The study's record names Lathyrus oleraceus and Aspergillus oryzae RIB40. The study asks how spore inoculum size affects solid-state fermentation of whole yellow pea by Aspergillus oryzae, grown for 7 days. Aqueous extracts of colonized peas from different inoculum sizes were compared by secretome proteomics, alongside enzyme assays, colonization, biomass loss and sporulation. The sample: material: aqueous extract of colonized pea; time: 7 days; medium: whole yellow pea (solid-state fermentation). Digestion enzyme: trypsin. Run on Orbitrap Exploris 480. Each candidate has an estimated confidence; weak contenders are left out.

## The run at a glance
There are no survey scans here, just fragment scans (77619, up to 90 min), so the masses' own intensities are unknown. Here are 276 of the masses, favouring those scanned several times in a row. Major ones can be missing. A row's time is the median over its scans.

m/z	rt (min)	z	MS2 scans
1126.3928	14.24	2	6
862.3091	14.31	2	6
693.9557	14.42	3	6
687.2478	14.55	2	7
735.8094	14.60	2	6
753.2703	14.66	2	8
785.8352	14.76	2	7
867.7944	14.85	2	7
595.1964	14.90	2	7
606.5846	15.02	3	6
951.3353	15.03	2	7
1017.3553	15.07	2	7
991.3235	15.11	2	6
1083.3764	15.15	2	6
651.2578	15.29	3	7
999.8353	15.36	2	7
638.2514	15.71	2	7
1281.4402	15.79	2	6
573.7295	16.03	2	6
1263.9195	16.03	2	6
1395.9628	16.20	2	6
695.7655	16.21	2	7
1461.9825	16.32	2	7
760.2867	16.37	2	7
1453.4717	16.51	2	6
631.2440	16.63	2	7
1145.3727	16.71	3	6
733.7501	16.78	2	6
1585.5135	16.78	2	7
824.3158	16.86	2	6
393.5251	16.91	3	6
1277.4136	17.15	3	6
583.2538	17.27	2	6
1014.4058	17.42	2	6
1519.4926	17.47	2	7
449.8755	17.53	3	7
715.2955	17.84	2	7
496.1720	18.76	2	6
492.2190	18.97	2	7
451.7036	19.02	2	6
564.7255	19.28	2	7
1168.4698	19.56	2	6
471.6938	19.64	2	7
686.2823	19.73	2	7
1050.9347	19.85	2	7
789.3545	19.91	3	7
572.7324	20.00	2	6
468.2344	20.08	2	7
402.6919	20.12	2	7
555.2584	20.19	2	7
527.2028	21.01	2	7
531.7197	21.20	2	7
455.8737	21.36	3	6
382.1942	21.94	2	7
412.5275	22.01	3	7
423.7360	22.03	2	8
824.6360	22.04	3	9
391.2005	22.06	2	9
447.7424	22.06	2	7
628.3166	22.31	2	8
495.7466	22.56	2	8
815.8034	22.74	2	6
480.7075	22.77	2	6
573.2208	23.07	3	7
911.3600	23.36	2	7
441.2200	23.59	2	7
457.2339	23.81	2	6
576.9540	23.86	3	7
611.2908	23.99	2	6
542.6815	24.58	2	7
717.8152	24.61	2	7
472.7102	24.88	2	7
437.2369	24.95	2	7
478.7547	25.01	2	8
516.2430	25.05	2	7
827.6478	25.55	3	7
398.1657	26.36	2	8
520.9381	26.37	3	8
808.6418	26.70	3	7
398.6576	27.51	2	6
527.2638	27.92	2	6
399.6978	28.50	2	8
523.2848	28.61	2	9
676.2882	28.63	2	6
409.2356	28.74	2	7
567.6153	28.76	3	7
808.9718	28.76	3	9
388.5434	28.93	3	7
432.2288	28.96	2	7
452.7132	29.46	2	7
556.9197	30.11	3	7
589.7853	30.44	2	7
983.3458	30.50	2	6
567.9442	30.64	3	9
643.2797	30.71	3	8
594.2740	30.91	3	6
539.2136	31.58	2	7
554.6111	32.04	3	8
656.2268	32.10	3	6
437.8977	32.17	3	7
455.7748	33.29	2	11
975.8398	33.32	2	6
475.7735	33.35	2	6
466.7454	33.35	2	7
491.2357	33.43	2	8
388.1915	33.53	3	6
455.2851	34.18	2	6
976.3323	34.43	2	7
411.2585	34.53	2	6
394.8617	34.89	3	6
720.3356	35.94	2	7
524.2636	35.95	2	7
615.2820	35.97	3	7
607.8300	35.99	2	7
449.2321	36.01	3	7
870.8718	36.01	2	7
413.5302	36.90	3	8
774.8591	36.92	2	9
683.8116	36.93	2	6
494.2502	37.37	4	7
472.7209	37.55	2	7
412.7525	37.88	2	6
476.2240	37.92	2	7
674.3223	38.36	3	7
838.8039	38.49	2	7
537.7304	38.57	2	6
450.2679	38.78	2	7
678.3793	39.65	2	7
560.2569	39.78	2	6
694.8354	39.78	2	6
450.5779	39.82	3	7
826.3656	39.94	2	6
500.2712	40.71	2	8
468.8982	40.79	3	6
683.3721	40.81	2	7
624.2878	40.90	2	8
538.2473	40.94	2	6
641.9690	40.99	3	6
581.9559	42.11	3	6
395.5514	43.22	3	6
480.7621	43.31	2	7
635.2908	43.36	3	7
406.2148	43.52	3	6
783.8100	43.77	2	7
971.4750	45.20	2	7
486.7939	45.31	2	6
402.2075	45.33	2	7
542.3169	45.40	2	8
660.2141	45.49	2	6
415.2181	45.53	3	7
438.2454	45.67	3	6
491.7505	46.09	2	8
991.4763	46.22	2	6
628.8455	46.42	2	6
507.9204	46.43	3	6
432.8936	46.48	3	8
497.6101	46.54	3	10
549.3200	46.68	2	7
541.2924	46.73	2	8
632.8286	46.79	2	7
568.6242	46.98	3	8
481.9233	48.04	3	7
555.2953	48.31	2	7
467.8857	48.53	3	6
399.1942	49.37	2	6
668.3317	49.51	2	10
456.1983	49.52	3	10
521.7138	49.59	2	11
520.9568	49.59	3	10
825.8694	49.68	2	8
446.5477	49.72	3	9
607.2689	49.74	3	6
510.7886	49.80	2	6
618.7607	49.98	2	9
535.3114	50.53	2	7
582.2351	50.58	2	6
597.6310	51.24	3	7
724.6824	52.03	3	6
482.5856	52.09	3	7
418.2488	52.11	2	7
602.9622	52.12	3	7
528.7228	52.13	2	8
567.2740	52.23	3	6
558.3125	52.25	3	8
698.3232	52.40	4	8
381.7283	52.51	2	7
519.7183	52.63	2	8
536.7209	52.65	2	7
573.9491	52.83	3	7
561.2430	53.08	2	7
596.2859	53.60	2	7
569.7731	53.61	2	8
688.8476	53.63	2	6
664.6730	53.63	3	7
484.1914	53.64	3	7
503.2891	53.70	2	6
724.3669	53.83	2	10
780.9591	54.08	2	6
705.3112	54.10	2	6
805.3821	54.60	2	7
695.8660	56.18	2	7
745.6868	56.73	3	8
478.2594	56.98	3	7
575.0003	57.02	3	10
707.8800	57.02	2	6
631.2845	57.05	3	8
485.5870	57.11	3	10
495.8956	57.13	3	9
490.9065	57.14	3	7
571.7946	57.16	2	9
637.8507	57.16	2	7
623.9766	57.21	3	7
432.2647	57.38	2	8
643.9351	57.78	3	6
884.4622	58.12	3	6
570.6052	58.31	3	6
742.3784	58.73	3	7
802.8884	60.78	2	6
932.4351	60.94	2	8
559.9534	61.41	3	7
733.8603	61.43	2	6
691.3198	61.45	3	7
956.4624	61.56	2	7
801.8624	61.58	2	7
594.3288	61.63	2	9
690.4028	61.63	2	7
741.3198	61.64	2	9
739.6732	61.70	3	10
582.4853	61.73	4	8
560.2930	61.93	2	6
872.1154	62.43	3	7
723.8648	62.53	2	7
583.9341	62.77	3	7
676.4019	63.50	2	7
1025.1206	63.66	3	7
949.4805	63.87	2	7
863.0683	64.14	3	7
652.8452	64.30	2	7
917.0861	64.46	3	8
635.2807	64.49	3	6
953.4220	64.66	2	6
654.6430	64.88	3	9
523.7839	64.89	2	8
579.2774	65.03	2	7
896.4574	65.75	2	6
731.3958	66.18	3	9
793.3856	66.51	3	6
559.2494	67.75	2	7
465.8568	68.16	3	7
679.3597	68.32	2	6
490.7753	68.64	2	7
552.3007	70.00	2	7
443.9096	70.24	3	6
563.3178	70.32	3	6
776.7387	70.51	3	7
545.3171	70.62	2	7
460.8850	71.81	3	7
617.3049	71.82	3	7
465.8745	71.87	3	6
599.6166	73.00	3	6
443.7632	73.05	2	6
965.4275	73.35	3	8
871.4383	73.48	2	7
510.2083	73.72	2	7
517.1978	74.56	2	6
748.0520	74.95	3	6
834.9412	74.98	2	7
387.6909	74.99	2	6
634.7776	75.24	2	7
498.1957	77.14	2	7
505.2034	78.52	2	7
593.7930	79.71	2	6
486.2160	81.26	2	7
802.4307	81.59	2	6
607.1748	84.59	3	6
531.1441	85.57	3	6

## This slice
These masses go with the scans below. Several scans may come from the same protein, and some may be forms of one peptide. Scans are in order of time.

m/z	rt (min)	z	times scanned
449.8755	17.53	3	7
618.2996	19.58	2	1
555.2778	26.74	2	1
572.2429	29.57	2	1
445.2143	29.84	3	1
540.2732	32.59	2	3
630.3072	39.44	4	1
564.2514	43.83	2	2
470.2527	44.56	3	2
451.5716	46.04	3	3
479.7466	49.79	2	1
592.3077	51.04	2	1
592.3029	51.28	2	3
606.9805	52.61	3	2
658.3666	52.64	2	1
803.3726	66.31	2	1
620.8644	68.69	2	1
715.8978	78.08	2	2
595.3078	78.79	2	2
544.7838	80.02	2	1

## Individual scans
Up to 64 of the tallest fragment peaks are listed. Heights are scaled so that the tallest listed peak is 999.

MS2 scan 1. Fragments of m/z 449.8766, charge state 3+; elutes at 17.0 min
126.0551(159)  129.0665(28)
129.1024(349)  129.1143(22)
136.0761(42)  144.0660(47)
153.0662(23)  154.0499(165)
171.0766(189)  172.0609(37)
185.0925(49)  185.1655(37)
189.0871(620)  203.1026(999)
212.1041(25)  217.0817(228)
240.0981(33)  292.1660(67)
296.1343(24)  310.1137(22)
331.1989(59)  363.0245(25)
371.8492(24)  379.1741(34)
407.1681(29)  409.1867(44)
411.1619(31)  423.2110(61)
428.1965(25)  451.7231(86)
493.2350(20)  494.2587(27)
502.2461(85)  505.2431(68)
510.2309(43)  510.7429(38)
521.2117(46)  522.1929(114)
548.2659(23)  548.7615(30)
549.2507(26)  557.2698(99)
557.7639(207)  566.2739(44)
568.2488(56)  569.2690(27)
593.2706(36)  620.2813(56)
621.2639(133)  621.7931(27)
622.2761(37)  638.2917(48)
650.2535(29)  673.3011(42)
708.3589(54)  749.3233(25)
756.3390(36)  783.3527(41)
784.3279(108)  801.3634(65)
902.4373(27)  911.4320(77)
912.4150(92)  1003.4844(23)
Peptide call: SEQTGHDVYKPS [0.99]
Fragment assignments: 203.1026 y2, 331.1989 y3, 494.2587 y4, 708.3589 y6, 423.2110 y7²⁺, 902.4373 y8, 451.7231 y8²⁺, 1003.4844 y9, 502.2461 y9²⁺, 566.2739 y10²⁺, 217.0817 b2, 621.7931 b11²⁺, 185.0925 y2-H2O, 493.2350 y9-H2O²⁺, 557.2698 y10-H2O²⁺, 557.7639 y10-NH3²⁺, 622.2761 y11-NH3²⁺, 189.0871 a2, 292.1660 int(YK), 296.1343 int(TGH), 310.1137 int(GHD), 411.1619 int(TGHD), 136.0761 Y immonium

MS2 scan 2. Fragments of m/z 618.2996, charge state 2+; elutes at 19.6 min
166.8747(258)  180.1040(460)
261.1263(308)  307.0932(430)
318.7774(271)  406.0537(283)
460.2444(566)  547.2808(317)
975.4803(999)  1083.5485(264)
Peptide call: IM(+15.99)GSGGVASPTDK [0.85]
Fragment assignments: 460.2444 y4, 547.2808 y5, 975.4803 y11, 261.1263 b2

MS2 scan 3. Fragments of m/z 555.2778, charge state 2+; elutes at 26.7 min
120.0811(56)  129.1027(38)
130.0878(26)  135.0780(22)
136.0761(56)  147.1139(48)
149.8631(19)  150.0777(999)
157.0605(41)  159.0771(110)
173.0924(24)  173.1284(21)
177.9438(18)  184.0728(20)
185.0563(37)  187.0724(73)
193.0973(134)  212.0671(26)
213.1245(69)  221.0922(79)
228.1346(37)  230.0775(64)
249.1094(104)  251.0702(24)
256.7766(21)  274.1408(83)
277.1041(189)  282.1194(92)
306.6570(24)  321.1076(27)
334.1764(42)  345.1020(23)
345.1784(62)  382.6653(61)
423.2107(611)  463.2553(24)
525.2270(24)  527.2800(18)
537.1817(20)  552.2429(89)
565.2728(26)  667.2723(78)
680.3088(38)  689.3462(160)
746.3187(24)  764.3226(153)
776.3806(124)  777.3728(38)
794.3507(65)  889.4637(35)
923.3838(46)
Peptide call: GYLSPESQTK [0.99]
Fragment assignments: 147.1139 y1, 463.2553 y4, 689.3462 y6, 345.1784 y6²⁺, 776.3806 y7, 889.4637 y8, 221.0922 b2, 334.1764 b3, 129.1027 y1-H2O, 130.0878 y1-NH3, 193.0973 a2, 136.0761 Y immonium

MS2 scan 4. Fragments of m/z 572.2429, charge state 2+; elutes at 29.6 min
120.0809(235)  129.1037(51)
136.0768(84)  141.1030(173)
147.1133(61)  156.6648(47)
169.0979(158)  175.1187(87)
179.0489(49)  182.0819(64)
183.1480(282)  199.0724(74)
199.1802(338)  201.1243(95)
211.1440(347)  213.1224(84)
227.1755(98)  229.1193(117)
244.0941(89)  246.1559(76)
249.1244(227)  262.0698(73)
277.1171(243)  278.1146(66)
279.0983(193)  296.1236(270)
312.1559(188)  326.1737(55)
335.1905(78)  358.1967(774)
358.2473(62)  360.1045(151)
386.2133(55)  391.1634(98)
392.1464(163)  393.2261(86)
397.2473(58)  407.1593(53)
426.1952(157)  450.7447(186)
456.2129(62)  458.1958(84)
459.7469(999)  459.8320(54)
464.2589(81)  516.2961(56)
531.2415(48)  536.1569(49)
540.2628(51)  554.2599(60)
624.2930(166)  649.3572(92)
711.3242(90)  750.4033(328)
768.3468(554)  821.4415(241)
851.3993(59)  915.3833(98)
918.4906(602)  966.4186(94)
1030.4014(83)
Peptide call: LDM(+15.99)GSC(+57.02)AFAR [0.90]
Fragment assignments: 175.1187 y1, 246.1559 y2, 393.2261 y3, 464.2589 y4, 624.2930 y5, 711.3242 y6, 768.3468 y7, 915.3833 y8, 458.1958 y8²⁺, 1030.4014 y9, 229.1193 b2, 426.1952 y8-CH4SO²⁺, 312.1559 b3-CH4SO, 456.2129 b5-CH4SO, 201.1243 a2, 120.0809 F immonium

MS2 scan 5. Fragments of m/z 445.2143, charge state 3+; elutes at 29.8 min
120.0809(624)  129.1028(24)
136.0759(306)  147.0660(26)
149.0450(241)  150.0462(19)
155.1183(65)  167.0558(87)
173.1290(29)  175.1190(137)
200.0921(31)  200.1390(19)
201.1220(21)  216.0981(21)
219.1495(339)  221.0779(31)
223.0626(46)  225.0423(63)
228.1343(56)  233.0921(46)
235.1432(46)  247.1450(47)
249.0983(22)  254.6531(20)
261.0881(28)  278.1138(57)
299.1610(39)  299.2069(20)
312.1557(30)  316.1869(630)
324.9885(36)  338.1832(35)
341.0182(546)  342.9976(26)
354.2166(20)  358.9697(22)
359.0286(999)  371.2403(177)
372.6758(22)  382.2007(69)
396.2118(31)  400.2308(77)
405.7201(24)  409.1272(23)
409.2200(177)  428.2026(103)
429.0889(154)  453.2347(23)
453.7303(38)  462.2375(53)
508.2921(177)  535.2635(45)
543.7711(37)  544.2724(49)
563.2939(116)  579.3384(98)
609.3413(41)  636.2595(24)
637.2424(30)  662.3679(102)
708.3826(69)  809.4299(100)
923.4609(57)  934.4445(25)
Peptide call: QHC(+57.02)LDATVAYR [0.99]
Fragment assignments: 175.1190 y1, 338.1832 y2, 409.2200 y3, 508.2921 y4, 609.3413 y5, 662.3679 y6-H2O, 249.0983 b2-NH3, 409.1272 b3-NH3, 636.2595 b5-H2O, 637.2424 b5-NH3, 136.0759 Y immonium
Likely also present: FVYNTEAHPVR/3 at m/z 444.89, with 247.1450 b2, 371.2403 y3, 579.3384 y5, 708.3826 y6, 809.4299 y7

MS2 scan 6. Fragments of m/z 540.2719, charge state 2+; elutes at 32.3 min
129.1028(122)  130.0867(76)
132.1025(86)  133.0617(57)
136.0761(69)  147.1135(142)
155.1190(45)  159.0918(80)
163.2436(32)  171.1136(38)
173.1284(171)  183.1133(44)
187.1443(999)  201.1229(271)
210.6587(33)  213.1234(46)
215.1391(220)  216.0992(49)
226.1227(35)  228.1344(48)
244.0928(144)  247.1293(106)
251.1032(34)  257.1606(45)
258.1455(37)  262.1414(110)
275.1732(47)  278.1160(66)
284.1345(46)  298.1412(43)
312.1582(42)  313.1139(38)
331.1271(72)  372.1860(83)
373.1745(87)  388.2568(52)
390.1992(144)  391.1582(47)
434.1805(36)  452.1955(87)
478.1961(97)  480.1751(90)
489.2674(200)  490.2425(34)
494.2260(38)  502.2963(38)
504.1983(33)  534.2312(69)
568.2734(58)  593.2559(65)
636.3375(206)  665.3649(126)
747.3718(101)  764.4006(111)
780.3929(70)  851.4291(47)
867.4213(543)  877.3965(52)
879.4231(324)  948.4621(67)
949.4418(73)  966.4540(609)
Peptide call: ISDQFVQDK [0.99]
Fragment assignments: 147.1135 y1, 262.1414 y2, 390.1992 y3, 489.2674 y4, 636.3375 y5, 764.4006 y6, 879.4231 y7, 966.4540 y8, 201.1229 b2, 129.1028 y1-H2O, 130.0867 y1-NH3, 372.1860 y3-H2O, 373.1745 y3-NH3, 747.3718 y6-NH3, 183.1133 b2-H2O, 298.1412 b3-H2O, 173.1284 a2, 313.1139 int(SDQ-H2O), 331.1271 int(SDQ), 478.1961 int(SDQF)

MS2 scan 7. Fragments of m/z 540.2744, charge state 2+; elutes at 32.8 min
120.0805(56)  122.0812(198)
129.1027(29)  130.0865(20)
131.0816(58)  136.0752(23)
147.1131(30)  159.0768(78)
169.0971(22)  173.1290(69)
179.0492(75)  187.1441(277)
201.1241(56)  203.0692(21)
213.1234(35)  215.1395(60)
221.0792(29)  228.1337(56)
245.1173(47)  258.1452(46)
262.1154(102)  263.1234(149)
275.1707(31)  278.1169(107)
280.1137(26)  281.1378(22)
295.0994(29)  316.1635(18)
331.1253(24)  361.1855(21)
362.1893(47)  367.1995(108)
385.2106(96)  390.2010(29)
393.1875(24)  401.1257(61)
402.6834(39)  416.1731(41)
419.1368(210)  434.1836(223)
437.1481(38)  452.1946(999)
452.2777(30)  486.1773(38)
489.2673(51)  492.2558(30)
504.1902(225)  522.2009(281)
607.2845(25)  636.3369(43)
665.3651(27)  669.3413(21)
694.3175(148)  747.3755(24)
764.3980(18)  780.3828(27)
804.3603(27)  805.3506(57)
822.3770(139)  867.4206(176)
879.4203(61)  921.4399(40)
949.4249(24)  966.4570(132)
The same precursor as scan 6 and at about the same time. Recurring here: scan 6's b2, y1, y3, y4, y5, y6, y7 and y8.
Peptide call: ISDQFVQDK [0.90]
Fragment assignments: 147.1131 y1, 390.2010 y3, 489.2673 y4, 636.3369 y5, 764.3980 y6, 879.4203 y7, 966.4570 y8, 201.1241 b2, 129.1027 y1-H2O, 130.0865 y1-NH3, 245.1173 y2-NH3, 747.3755 y6-NH3, 949.4249 y8-NH3, 173.1290 a2, 120.0805 F immonium

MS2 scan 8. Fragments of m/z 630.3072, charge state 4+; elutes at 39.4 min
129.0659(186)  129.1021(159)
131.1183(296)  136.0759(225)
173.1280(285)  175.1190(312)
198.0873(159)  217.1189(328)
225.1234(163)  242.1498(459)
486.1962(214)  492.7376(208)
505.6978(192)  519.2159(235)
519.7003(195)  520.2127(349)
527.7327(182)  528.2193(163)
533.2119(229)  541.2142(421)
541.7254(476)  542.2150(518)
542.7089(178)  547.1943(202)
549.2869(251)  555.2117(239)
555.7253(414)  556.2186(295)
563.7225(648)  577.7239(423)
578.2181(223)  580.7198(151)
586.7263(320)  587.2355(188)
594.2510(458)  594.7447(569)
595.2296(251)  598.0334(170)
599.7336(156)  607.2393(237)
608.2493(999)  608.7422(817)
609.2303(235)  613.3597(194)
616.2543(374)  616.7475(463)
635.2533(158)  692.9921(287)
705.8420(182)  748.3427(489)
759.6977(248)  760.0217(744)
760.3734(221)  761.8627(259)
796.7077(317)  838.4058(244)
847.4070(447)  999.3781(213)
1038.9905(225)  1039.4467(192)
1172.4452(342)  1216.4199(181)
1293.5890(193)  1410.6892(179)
Peptide call: IQSISQGEHQPTDLHVIDC(+57.02)QGR [0.90]
Fragment assignments: 175.1190 y1, 635.2533 y5, 748.3427 y6, 847.4070 y7, 492.7376 y8²⁺, 549.2869 y9²⁺, 1410.6892 y12, 705.8420 y12²⁺, 838.4058 y14²⁺, 1038.9905 y18²⁺, 692.9921 y18³⁺, 759.6977 y20³⁺, 242.1498 b2, 225.1234 b2-NH3

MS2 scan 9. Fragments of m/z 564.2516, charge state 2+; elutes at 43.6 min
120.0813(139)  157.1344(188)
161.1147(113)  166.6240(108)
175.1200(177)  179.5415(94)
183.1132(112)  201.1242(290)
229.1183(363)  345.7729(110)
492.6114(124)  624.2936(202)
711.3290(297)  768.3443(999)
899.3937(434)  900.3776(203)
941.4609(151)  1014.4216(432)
Against scan 4, this peptide measures about 15.98 Da lighter. The peaks in common include that scan's b2, y1, y5, y6 and y7. Moved by the same mass: scan 4's y8 to 899.3937, y9 to 1014.4216.
Peptide call: LDMGSC(+57.02)AFAR [0.99]
Fragment assignments: 175.1200 y1, 624.2936 y5, 711.3290 y6, 768.3443 y7, 899.3937 y8, 1014.4216 y9, 229.1183 b2, 201.1242 a2, 120.0813 F immonium

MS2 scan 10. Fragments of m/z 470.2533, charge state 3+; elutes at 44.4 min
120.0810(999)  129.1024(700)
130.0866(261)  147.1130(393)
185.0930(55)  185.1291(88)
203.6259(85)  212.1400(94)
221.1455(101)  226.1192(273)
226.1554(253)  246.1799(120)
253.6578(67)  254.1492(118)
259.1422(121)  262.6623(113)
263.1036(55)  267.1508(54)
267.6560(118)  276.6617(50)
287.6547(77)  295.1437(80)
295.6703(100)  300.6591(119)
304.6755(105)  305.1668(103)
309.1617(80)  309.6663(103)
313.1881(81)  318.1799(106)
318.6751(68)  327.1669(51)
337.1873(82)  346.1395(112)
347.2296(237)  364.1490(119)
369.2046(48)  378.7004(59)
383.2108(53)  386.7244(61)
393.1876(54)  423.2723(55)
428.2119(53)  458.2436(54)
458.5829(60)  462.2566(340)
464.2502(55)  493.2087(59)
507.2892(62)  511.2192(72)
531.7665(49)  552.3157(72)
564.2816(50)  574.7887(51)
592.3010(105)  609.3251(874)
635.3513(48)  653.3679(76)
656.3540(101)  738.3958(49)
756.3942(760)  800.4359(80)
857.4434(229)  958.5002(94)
Peptide call: PKPQTTFFDTVK [0.99]
Fragment assignments: 147.1130 y1, 246.1799 y2, 347.2296 y3, 462.2566 y4, 609.3251 y5, 305.1668 y5²⁺, 756.3942 y6, 378.7004 y6²⁺, 857.4434 y7, 958.5002 y8, 592.3010 y10²⁺, 656.3540 y11²⁺, 226.1554 b2, 552.3157 b5, 276.6617 b5²⁺, 653.3679 b6, 800.4359 b7, 531.7665 b9²⁺, 129.1024 y1-H2O, 130.0866 y1-NH3, 267.6560 b5-H2O²⁺, 635.3513 b6-H2O, 318.1799 b6-H2O²⁺, 318.6751 b6-NH3²⁺, 464.2502 p-H2O³⁺, 226.1192 int(PQ), 263.1036 int(FD), 267.1508 int(FF-CO), 295.1437 int(FF), 327.1669 int(PQT), 346.1395 int(FDT-H2O), 364.1490 int(FDT), 428.2119 int(PQTT), 511.2192 int(TFFD), 120.0810 F immonium

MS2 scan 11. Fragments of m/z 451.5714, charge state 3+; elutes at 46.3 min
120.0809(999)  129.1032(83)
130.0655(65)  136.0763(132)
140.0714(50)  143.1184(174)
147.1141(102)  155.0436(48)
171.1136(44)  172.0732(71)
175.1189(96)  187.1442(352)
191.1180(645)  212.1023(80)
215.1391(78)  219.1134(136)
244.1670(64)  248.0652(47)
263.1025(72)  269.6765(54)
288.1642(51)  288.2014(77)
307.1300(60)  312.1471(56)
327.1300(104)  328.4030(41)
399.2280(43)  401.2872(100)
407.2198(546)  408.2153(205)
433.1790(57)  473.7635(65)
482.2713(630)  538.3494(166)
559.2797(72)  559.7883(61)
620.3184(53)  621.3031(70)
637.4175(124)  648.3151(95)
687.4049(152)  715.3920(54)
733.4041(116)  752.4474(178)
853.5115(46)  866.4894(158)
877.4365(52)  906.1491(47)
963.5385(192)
Peptide call: AFGNPNDVHLLR [0.99]
Fragment assignments: 175.1189 y1, 288.2014 y2, 401.2872 y3, 538.3494 y4, 269.6765 y4²⁺, 637.4175 y5, 752.4474 y6, 866.4894 y7, 963.5385 y8, 482.2713 y8²⁺, 219.1134 b2, 473.7635 y8-NH3²⁺, 191.1180 a2, 172.0732 int(GN), 212.1023 int(NP), 327.1300 int(PND), 120.0809 F immonium

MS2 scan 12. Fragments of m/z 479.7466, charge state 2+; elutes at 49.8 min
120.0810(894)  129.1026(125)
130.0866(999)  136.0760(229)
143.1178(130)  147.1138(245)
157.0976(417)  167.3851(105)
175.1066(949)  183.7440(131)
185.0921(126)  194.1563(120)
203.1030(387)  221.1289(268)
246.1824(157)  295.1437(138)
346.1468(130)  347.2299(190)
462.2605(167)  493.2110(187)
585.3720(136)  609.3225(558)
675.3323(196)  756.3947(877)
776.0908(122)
Relative to scan 10, this peptide measures about 450.26 Da lighter. The peaks in common include scan 10's y1, y2, y3, y4, y5 and y6. Shifted by that mass: scan 10's b6 to 203.1030 (b2 here).
Peptide call: TTFFDTVK [0.99]
Fragment assignments: 147.1138 y1, 246.1824 y2, 347.2299 y3, 462.2605 y4, 609.3225 y5, 756.3947 y6, 203.1030 b2, 129.1026 y1-H2O, 130.0866 y1-NH3, 185.0921 b2-H2O, 175.1066 a2, 295.1437 int(FF), 120.0810 F immonium

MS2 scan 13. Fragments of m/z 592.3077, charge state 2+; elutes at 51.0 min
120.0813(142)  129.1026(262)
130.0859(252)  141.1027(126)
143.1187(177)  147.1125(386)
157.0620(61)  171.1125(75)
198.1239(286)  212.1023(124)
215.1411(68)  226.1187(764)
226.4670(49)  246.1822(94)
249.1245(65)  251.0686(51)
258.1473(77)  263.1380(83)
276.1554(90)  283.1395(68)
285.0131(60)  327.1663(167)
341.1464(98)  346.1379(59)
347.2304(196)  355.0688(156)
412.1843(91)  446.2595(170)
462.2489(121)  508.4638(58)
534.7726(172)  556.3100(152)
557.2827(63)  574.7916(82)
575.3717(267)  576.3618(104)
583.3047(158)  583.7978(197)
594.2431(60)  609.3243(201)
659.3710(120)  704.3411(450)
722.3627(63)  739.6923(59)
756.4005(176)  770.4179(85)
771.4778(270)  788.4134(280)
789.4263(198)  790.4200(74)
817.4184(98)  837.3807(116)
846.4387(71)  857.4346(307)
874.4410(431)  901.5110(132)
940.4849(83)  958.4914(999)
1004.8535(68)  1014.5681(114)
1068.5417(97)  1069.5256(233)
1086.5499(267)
Compared with scan 12, this peptide measures about 225.12 Da heavier. The peaks in common include that scan's y1, y2, y3, y4, y5 and y6.
Peptide call: PQTTFFDTVK [0.90]
Fragment assignments: 147.1125 y1, 246.1822 y2, 347.2304 y3, 462.2489 y4, 609.3243 y5, 756.4005 y6, 857.4346 y7, 958.4914 y8, 1086.5499 y9, 226.1187 b2, 327.1663 b3, 722.3627 b6, 837.3807 b7, 129.1026 y1-H2O, 130.0859 y1-NH3, 940.4849 y8-H2O, 1068.5417 y9-H2O, 1069.5256 y9-NH3, 534.7726 y9-H2O²⁺, 557.2827 b5-H2O, 704.3411 b6-H2O, 198.1239 a2, 583.3047 p-H2O²⁺, 583.7978 p-NH3²⁺, 249.1245 int(TF), 120.0813 F immonium

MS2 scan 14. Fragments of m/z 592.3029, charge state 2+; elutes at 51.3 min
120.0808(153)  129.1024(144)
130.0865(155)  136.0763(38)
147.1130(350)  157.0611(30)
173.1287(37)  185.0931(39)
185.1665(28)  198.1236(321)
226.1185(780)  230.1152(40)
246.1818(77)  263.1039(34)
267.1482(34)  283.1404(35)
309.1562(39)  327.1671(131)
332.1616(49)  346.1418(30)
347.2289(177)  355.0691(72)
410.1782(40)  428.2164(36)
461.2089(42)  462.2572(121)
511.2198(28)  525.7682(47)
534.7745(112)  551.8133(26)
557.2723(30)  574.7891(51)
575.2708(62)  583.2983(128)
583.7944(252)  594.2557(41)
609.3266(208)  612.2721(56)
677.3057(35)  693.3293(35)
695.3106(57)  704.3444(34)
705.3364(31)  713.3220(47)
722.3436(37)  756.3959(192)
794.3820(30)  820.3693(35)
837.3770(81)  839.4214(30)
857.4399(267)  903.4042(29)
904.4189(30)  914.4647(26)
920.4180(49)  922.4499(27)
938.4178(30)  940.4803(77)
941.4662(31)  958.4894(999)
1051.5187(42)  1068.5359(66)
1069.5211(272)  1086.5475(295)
Same precursor as scan 13 and at about the same time. Shared peaks include scan 13's y2, y3, y4, y5, y6, y7, y8 and y9.
Peptide call: PQTTFFDTVK [0.99]
Fragment assignments: 147.1130 y1, 246.1818 y2, 347.2289 y3, 462.2572 y4, 609.3266 y5, 756.3959 y6, 857.4399 y7, 958.4894 y8, 1086.5475 y9, 226.1185 b2, 327.1671 b3, 428.2164 b4, 722.3436 b6, 837.3770 b7, 938.4178 b8, 129.1024 y1-H2O, 130.0865 y1-NH3, 839.4214 y7-H2O, 940.4803 y8-H2O, 941.4662 y8-NH3, 1068.5359 y9-H2O, 1069.5211 y9-NH3, 534.7745 y9-H2O²⁺, 309.1562 b3-H2O, 557.2723 b5-H2O, 704.3444 b6-H2O, 920.4180 b8-H2O, 198.1236 a2, 583.2983 p-H2O²⁺, 583.7944 p-NH3²⁺, 230.1152 int(QT), 263.1039 int(FD), 511.2198 int(TFFD), 120.0808 F immonium

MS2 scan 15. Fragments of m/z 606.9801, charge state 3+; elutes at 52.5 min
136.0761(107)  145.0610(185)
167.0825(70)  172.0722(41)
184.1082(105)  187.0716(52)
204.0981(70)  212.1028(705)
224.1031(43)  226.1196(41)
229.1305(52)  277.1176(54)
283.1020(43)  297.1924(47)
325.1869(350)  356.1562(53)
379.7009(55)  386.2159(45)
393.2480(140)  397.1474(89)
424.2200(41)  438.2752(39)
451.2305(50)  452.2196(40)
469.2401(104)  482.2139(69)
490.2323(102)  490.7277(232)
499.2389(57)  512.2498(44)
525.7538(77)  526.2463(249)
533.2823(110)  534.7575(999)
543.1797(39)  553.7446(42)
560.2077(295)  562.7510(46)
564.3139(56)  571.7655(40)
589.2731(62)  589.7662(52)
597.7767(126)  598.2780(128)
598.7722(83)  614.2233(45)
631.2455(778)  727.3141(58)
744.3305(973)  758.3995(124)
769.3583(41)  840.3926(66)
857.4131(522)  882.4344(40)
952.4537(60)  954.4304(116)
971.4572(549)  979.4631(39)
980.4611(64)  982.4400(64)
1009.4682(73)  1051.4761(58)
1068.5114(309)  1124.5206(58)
Peptide call: SPIFHPGPVEPQFGPGR [0.40]
Fragment assignments: 386.2159 y4, 533.2823 y5, 758.3995 y7, 379.7009 y7²⁺, 167.0825 b2-H2O

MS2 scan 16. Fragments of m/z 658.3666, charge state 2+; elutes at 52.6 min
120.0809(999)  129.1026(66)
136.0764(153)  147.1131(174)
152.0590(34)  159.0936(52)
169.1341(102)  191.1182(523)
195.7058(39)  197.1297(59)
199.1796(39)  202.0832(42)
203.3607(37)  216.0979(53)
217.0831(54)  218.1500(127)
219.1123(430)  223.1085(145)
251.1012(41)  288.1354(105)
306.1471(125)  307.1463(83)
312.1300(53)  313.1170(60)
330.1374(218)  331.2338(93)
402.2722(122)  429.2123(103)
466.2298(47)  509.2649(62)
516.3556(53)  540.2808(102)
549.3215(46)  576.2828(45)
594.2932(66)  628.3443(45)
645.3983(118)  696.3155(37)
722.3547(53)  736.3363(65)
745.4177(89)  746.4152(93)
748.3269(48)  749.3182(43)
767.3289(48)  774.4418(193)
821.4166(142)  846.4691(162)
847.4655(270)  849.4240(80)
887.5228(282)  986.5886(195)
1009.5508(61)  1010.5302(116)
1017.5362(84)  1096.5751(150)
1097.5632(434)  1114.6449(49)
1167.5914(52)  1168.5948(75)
Peptide call: NSQVLESGLGALK [0.98]
Fragment assignments: 147.1131 y1, 331.2338 y3, 645.3983 y7, 774.4418 y8, 887.5228 y9, 986.5886 y10, 1114.6449 y11, 202.0832 b2, 330.1374 b3, 429.2123 b4, 129.1026 y1-H2O, 549.3215 y11-NH3²⁺, 312.1300 b3-H2O, 313.1170 b3-NH3

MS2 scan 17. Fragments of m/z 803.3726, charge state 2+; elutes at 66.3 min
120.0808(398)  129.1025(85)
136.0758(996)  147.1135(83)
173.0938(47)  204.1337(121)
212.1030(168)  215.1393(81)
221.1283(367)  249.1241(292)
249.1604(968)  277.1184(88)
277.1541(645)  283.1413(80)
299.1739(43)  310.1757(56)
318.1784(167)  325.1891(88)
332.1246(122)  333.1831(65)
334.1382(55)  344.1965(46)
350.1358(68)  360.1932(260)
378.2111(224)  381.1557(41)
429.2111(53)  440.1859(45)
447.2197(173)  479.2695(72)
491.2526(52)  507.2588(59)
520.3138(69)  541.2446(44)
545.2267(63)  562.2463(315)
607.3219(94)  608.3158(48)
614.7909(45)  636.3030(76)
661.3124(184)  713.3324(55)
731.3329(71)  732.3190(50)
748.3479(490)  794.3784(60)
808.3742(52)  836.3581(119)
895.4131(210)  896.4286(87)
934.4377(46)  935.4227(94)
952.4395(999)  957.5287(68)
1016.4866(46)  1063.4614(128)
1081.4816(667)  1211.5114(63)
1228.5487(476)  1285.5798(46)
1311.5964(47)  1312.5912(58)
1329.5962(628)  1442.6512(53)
Peptide call: YLTFEGFSVDENGK [0.99]
Fragment assignments: 147.1135 y1, 204.1337 y2, 318.1784 y3, 447.2197 y4, 562.2463 y5, 661.3124 y6, 748.3479 y7, 895.4131 y8, 952.4395 y9, 1081.4816 y10, 541.2446 y10²⁺, 1228.5487 y11, 1329.5962 y12, 277.1541 b2, 129.1025 y1-H2O, 429.2111 y4-H2O, 545.2267 y5-NH3, 934.4377 y9-H2O, 935.4227 y9-NH3, 1063.4614 y10-H2O, 1211.5114 y11-NH3, 1311.5964 y12-H2O, 713.3324 y13-NH3²⁺, 360.1932 b3-H2O, 507.2588 b4-H2O, 636.3030 b5-H2O, 249.1604 a2, 794.3784 p-H2O²⁺, 215.1393 int(LT), 221.1283 int(TF-CO), 249.1241 int(TF), 277.1184 int(FE), 334.1382 int(FEG), 491.2526 int(LTFE), 120.0808 F immonium, 136.0758 Y immonium, 1312.5912 y12-H2O isotope

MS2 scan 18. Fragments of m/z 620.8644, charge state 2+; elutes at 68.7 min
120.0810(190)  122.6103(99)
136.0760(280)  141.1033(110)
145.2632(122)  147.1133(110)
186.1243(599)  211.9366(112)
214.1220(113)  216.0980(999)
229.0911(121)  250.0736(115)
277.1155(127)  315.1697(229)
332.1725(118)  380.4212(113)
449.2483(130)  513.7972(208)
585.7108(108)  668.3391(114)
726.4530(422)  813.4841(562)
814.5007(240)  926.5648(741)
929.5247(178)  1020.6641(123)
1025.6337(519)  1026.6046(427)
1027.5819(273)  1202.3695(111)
Peptide call: SQVLSPLEVLR [0.90]
Fragment assignments: 726.4530 y6, 813.4841 y7, 926.5648 y8, 1025.6337 y9, 216.0980 b2, 315.1697 b3

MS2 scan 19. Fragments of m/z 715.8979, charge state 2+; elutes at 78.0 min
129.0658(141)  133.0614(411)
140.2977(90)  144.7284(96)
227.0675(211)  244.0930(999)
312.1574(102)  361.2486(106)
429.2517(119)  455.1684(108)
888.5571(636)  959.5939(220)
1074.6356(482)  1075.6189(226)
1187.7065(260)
Peptide call: DQLDAPLFAVTLK [0.90]
Fragment assignments: 361.2486 y3, 888.5571 y8, 959.5939 y9, 1187.7065 y11, 244.0930 b2, 227.0675 b2-NH3, 429.2517 int(APLF)

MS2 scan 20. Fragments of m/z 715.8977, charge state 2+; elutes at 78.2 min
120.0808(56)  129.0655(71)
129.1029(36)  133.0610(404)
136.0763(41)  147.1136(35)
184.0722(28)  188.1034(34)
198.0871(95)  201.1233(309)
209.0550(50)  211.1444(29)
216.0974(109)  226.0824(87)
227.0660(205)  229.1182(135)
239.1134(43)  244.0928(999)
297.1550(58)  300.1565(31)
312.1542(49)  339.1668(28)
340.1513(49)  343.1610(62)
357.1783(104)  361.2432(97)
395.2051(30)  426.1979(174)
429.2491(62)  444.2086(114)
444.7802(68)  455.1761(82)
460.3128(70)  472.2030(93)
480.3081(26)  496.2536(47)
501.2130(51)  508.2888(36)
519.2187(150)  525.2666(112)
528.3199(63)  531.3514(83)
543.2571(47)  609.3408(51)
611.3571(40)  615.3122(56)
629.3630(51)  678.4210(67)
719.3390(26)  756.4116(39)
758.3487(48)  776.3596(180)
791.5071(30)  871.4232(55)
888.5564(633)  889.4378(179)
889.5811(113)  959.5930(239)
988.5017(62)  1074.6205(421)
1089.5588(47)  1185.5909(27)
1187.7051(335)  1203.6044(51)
Same precursor as scan 19 and at about the same time. The peaks in common include that scan's b2, y3, y8, y9 and y11.
Peptide call: DQLDAPLFAVTLK [0.99]
Fragment assignments: 147.1136 y1, 361.2432 y3, 460.3128 y4, 531.3514 y5, 678.4210 y6, 791.5071 y7, 888.5564 y8, 444.7802 y8²⁺, 959.5930 y9, 480.3081 y9²⁺, 1074.6205 y10, 1187.7051 y11, 244.0928 b2, 357.1783 b3, 472.2030 b4, 129.1029 y1-H2O, 226.0824 b2-H2O, 227.0660 b2-NH3, 339.1668 b3-H2O, 340.1513 b3-NH3, 455.1761 b4-NH3, 216.0974 a2, 444.2086 a4, 201.1233 int(VT), 211.1444 int(PL), 229.1182 int(LD), 300.1565 int(LDA), 429.2491 int(APLF), 528.3199 int(PLFAV), 629.3630 int(PLFAVT), 120.0808 F immonium

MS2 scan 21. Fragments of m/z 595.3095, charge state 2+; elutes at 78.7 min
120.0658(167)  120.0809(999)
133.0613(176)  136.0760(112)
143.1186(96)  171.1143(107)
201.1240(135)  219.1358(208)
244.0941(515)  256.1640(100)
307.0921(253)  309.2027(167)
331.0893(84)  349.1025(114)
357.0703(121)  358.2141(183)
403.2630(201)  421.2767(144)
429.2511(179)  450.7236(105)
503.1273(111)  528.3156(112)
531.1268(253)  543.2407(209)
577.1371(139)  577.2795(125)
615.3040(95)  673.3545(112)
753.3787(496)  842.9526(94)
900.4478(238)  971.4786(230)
Relative to scan 20, the neutral mass is about 241.18 Da lighter. Shared peaks include that scan's b2. Shifted by that mass: that scan's y3 to 120.0658 (y1 here), y4 to 219.1358 (y2 here).
Peptide call: DQLDAPLFAVT [0.99]
Fragment assignments: 120.0658 y1, 219.1358 y2, 244.0941 b2, 543.2407 b5, 753.3787 b7, 900.4478 b8, 971.4786 b9, 201.1240 y2-H2O, 143.1186 int(AV-CO), 171.1143 int(AV), 358.2141 int(PLF), 429.2511 int(APLF), 528.3156 int(PLFAV), 120.0809 F immonium

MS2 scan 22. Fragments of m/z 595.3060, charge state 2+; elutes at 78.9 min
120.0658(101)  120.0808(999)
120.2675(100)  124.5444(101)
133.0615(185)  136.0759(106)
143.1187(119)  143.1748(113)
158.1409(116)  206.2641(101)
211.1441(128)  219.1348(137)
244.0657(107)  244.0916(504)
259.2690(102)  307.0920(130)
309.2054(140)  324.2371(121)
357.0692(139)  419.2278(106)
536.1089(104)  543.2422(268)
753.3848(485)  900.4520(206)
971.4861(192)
The same precursor as scan 21 and at about the same time. Shared peaks include that scan's b2, b5, b7, b8, b9, y1 and y2.
Peptide call: DQLDAPLFAVT [0.99]
Fragment assignments: 120.0658 y1, 219.1348 y2, 244.0916 b2, 543.2422 b5, 753.3848 b7, 900.4520 b8, 971.4861 b9, 419.2278 y4-H2O, 211.1441 int(PL), 120.0808 F immonium

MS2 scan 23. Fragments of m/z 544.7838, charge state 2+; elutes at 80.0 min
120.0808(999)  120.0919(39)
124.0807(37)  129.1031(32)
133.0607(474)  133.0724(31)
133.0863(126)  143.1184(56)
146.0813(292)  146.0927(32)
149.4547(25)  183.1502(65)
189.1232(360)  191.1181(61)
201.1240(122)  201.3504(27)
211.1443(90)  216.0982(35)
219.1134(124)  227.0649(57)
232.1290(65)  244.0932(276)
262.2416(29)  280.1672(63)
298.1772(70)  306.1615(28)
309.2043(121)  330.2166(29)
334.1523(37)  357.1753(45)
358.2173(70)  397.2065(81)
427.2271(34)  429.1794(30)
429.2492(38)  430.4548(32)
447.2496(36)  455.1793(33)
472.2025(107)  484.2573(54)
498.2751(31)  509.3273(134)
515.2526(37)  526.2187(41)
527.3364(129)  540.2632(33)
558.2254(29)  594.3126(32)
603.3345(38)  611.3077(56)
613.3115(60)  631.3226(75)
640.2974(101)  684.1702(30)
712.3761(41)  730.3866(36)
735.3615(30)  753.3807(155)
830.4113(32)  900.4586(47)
Relative to scan 22, the neutral mass is about 101.04 Da lighter. The peaks in common include scan 22's b2, b7 and b8.
Peptide call: DQLDAPLFAV [0.99]
Fragment assignments: 189.1232 y2, 244.0932 b2, 357.1753 b3, 472.2025 b4, 640.2974 b6, 753.3807 b7, 900.4586 b8, 227.0649 b2-NH3, 455.1793 b4-NH3, 526.2187 b5-NH3, 735.3615 b7-H2O, 216.0982 a2, 183.1502 int(PL-CO), 191.1181 int(FA-CO), 211.1443 int(PL), 219.1134 int(FA), 397.2065 int(LDAP), 429.2492 int(APLF), 120.0808 F immonium

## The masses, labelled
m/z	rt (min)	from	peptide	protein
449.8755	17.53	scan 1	SEQTGHDVYKPS	pepA
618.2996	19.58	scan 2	IM(+15.99)GSGGVASPTDK	DNA, SC001 (Q2UNY3)
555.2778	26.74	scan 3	GYLSPESQTK	DNA, SC001 (Q2UNY3)
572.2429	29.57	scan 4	LDM(+15.99)GSC(+57.02)AFAR	DNA, SC011 (Q2U0E3)
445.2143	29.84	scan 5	QHC(+57.02)LDATVAYR	DNA, SC011 (Q2U0E3)
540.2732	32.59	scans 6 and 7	ISDQFVQDK	pepA
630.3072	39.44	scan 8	IQSISQGEHQPTDLHVIDC(+57.02)QGR	DNA, SC001 (Q2UNY3)
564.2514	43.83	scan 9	LDMGSC(+57.02)AFAR	DNA, SC011 (Q2U0E3)
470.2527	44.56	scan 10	PKPQTTFFDTVK	pepA
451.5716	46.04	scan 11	AFGNPNDVHLLR	DNA, SC001 (Q2UNY3)
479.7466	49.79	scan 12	TTFFDTVK	pepA
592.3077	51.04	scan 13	PQTTFFDTVK	pepA
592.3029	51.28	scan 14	PQTTFFDTVK	pepA
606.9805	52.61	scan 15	SPIFHPGPVEPQFGPGR (only a guess)	DNA, SC011 (Q2U0E3), if the peptide is right
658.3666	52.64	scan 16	NSQVLESGLGALK	DNA, SC001 (Q2UNY3)
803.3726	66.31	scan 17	YLTFEGFSVDENGK	DNA, SC011 (Q2U0E3)
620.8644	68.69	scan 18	SQVLSPLEVLR	DNA, SC001 (Q2UNY3)
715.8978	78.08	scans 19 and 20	DQLDAPLFAVTLK	pepA
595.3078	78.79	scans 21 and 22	DQLDAPLFAVT	pepA
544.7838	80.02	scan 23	DQLDAPLFAV	pepA

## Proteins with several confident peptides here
- Scans 1, 6, 7, 10, 12, 13, 14, 19, 20, 21, 22 and 23: 8 peptides of Aspergillopepsin-1 (pepA, Q06902). These scans cover residues 127-138, 186-194 and 212-236 of its 404 residues.
- Scans 2, 3, 8, 11, 16 and 18: 6 peptides of DNA, SC001 (AO090001000184, Q2UNY3). These scans cover residues 51-72, 97-108, 210-222, 306-328 and 359-369 of its 444 residues.
- Scans 4, 5, 9 and 17: 3 peptides of DNA, SC011 (AO090011000472, Q2U0E3). These scans cover residues 311-335 and 401-410 of its 411 residues. Scan 15 may belong here too.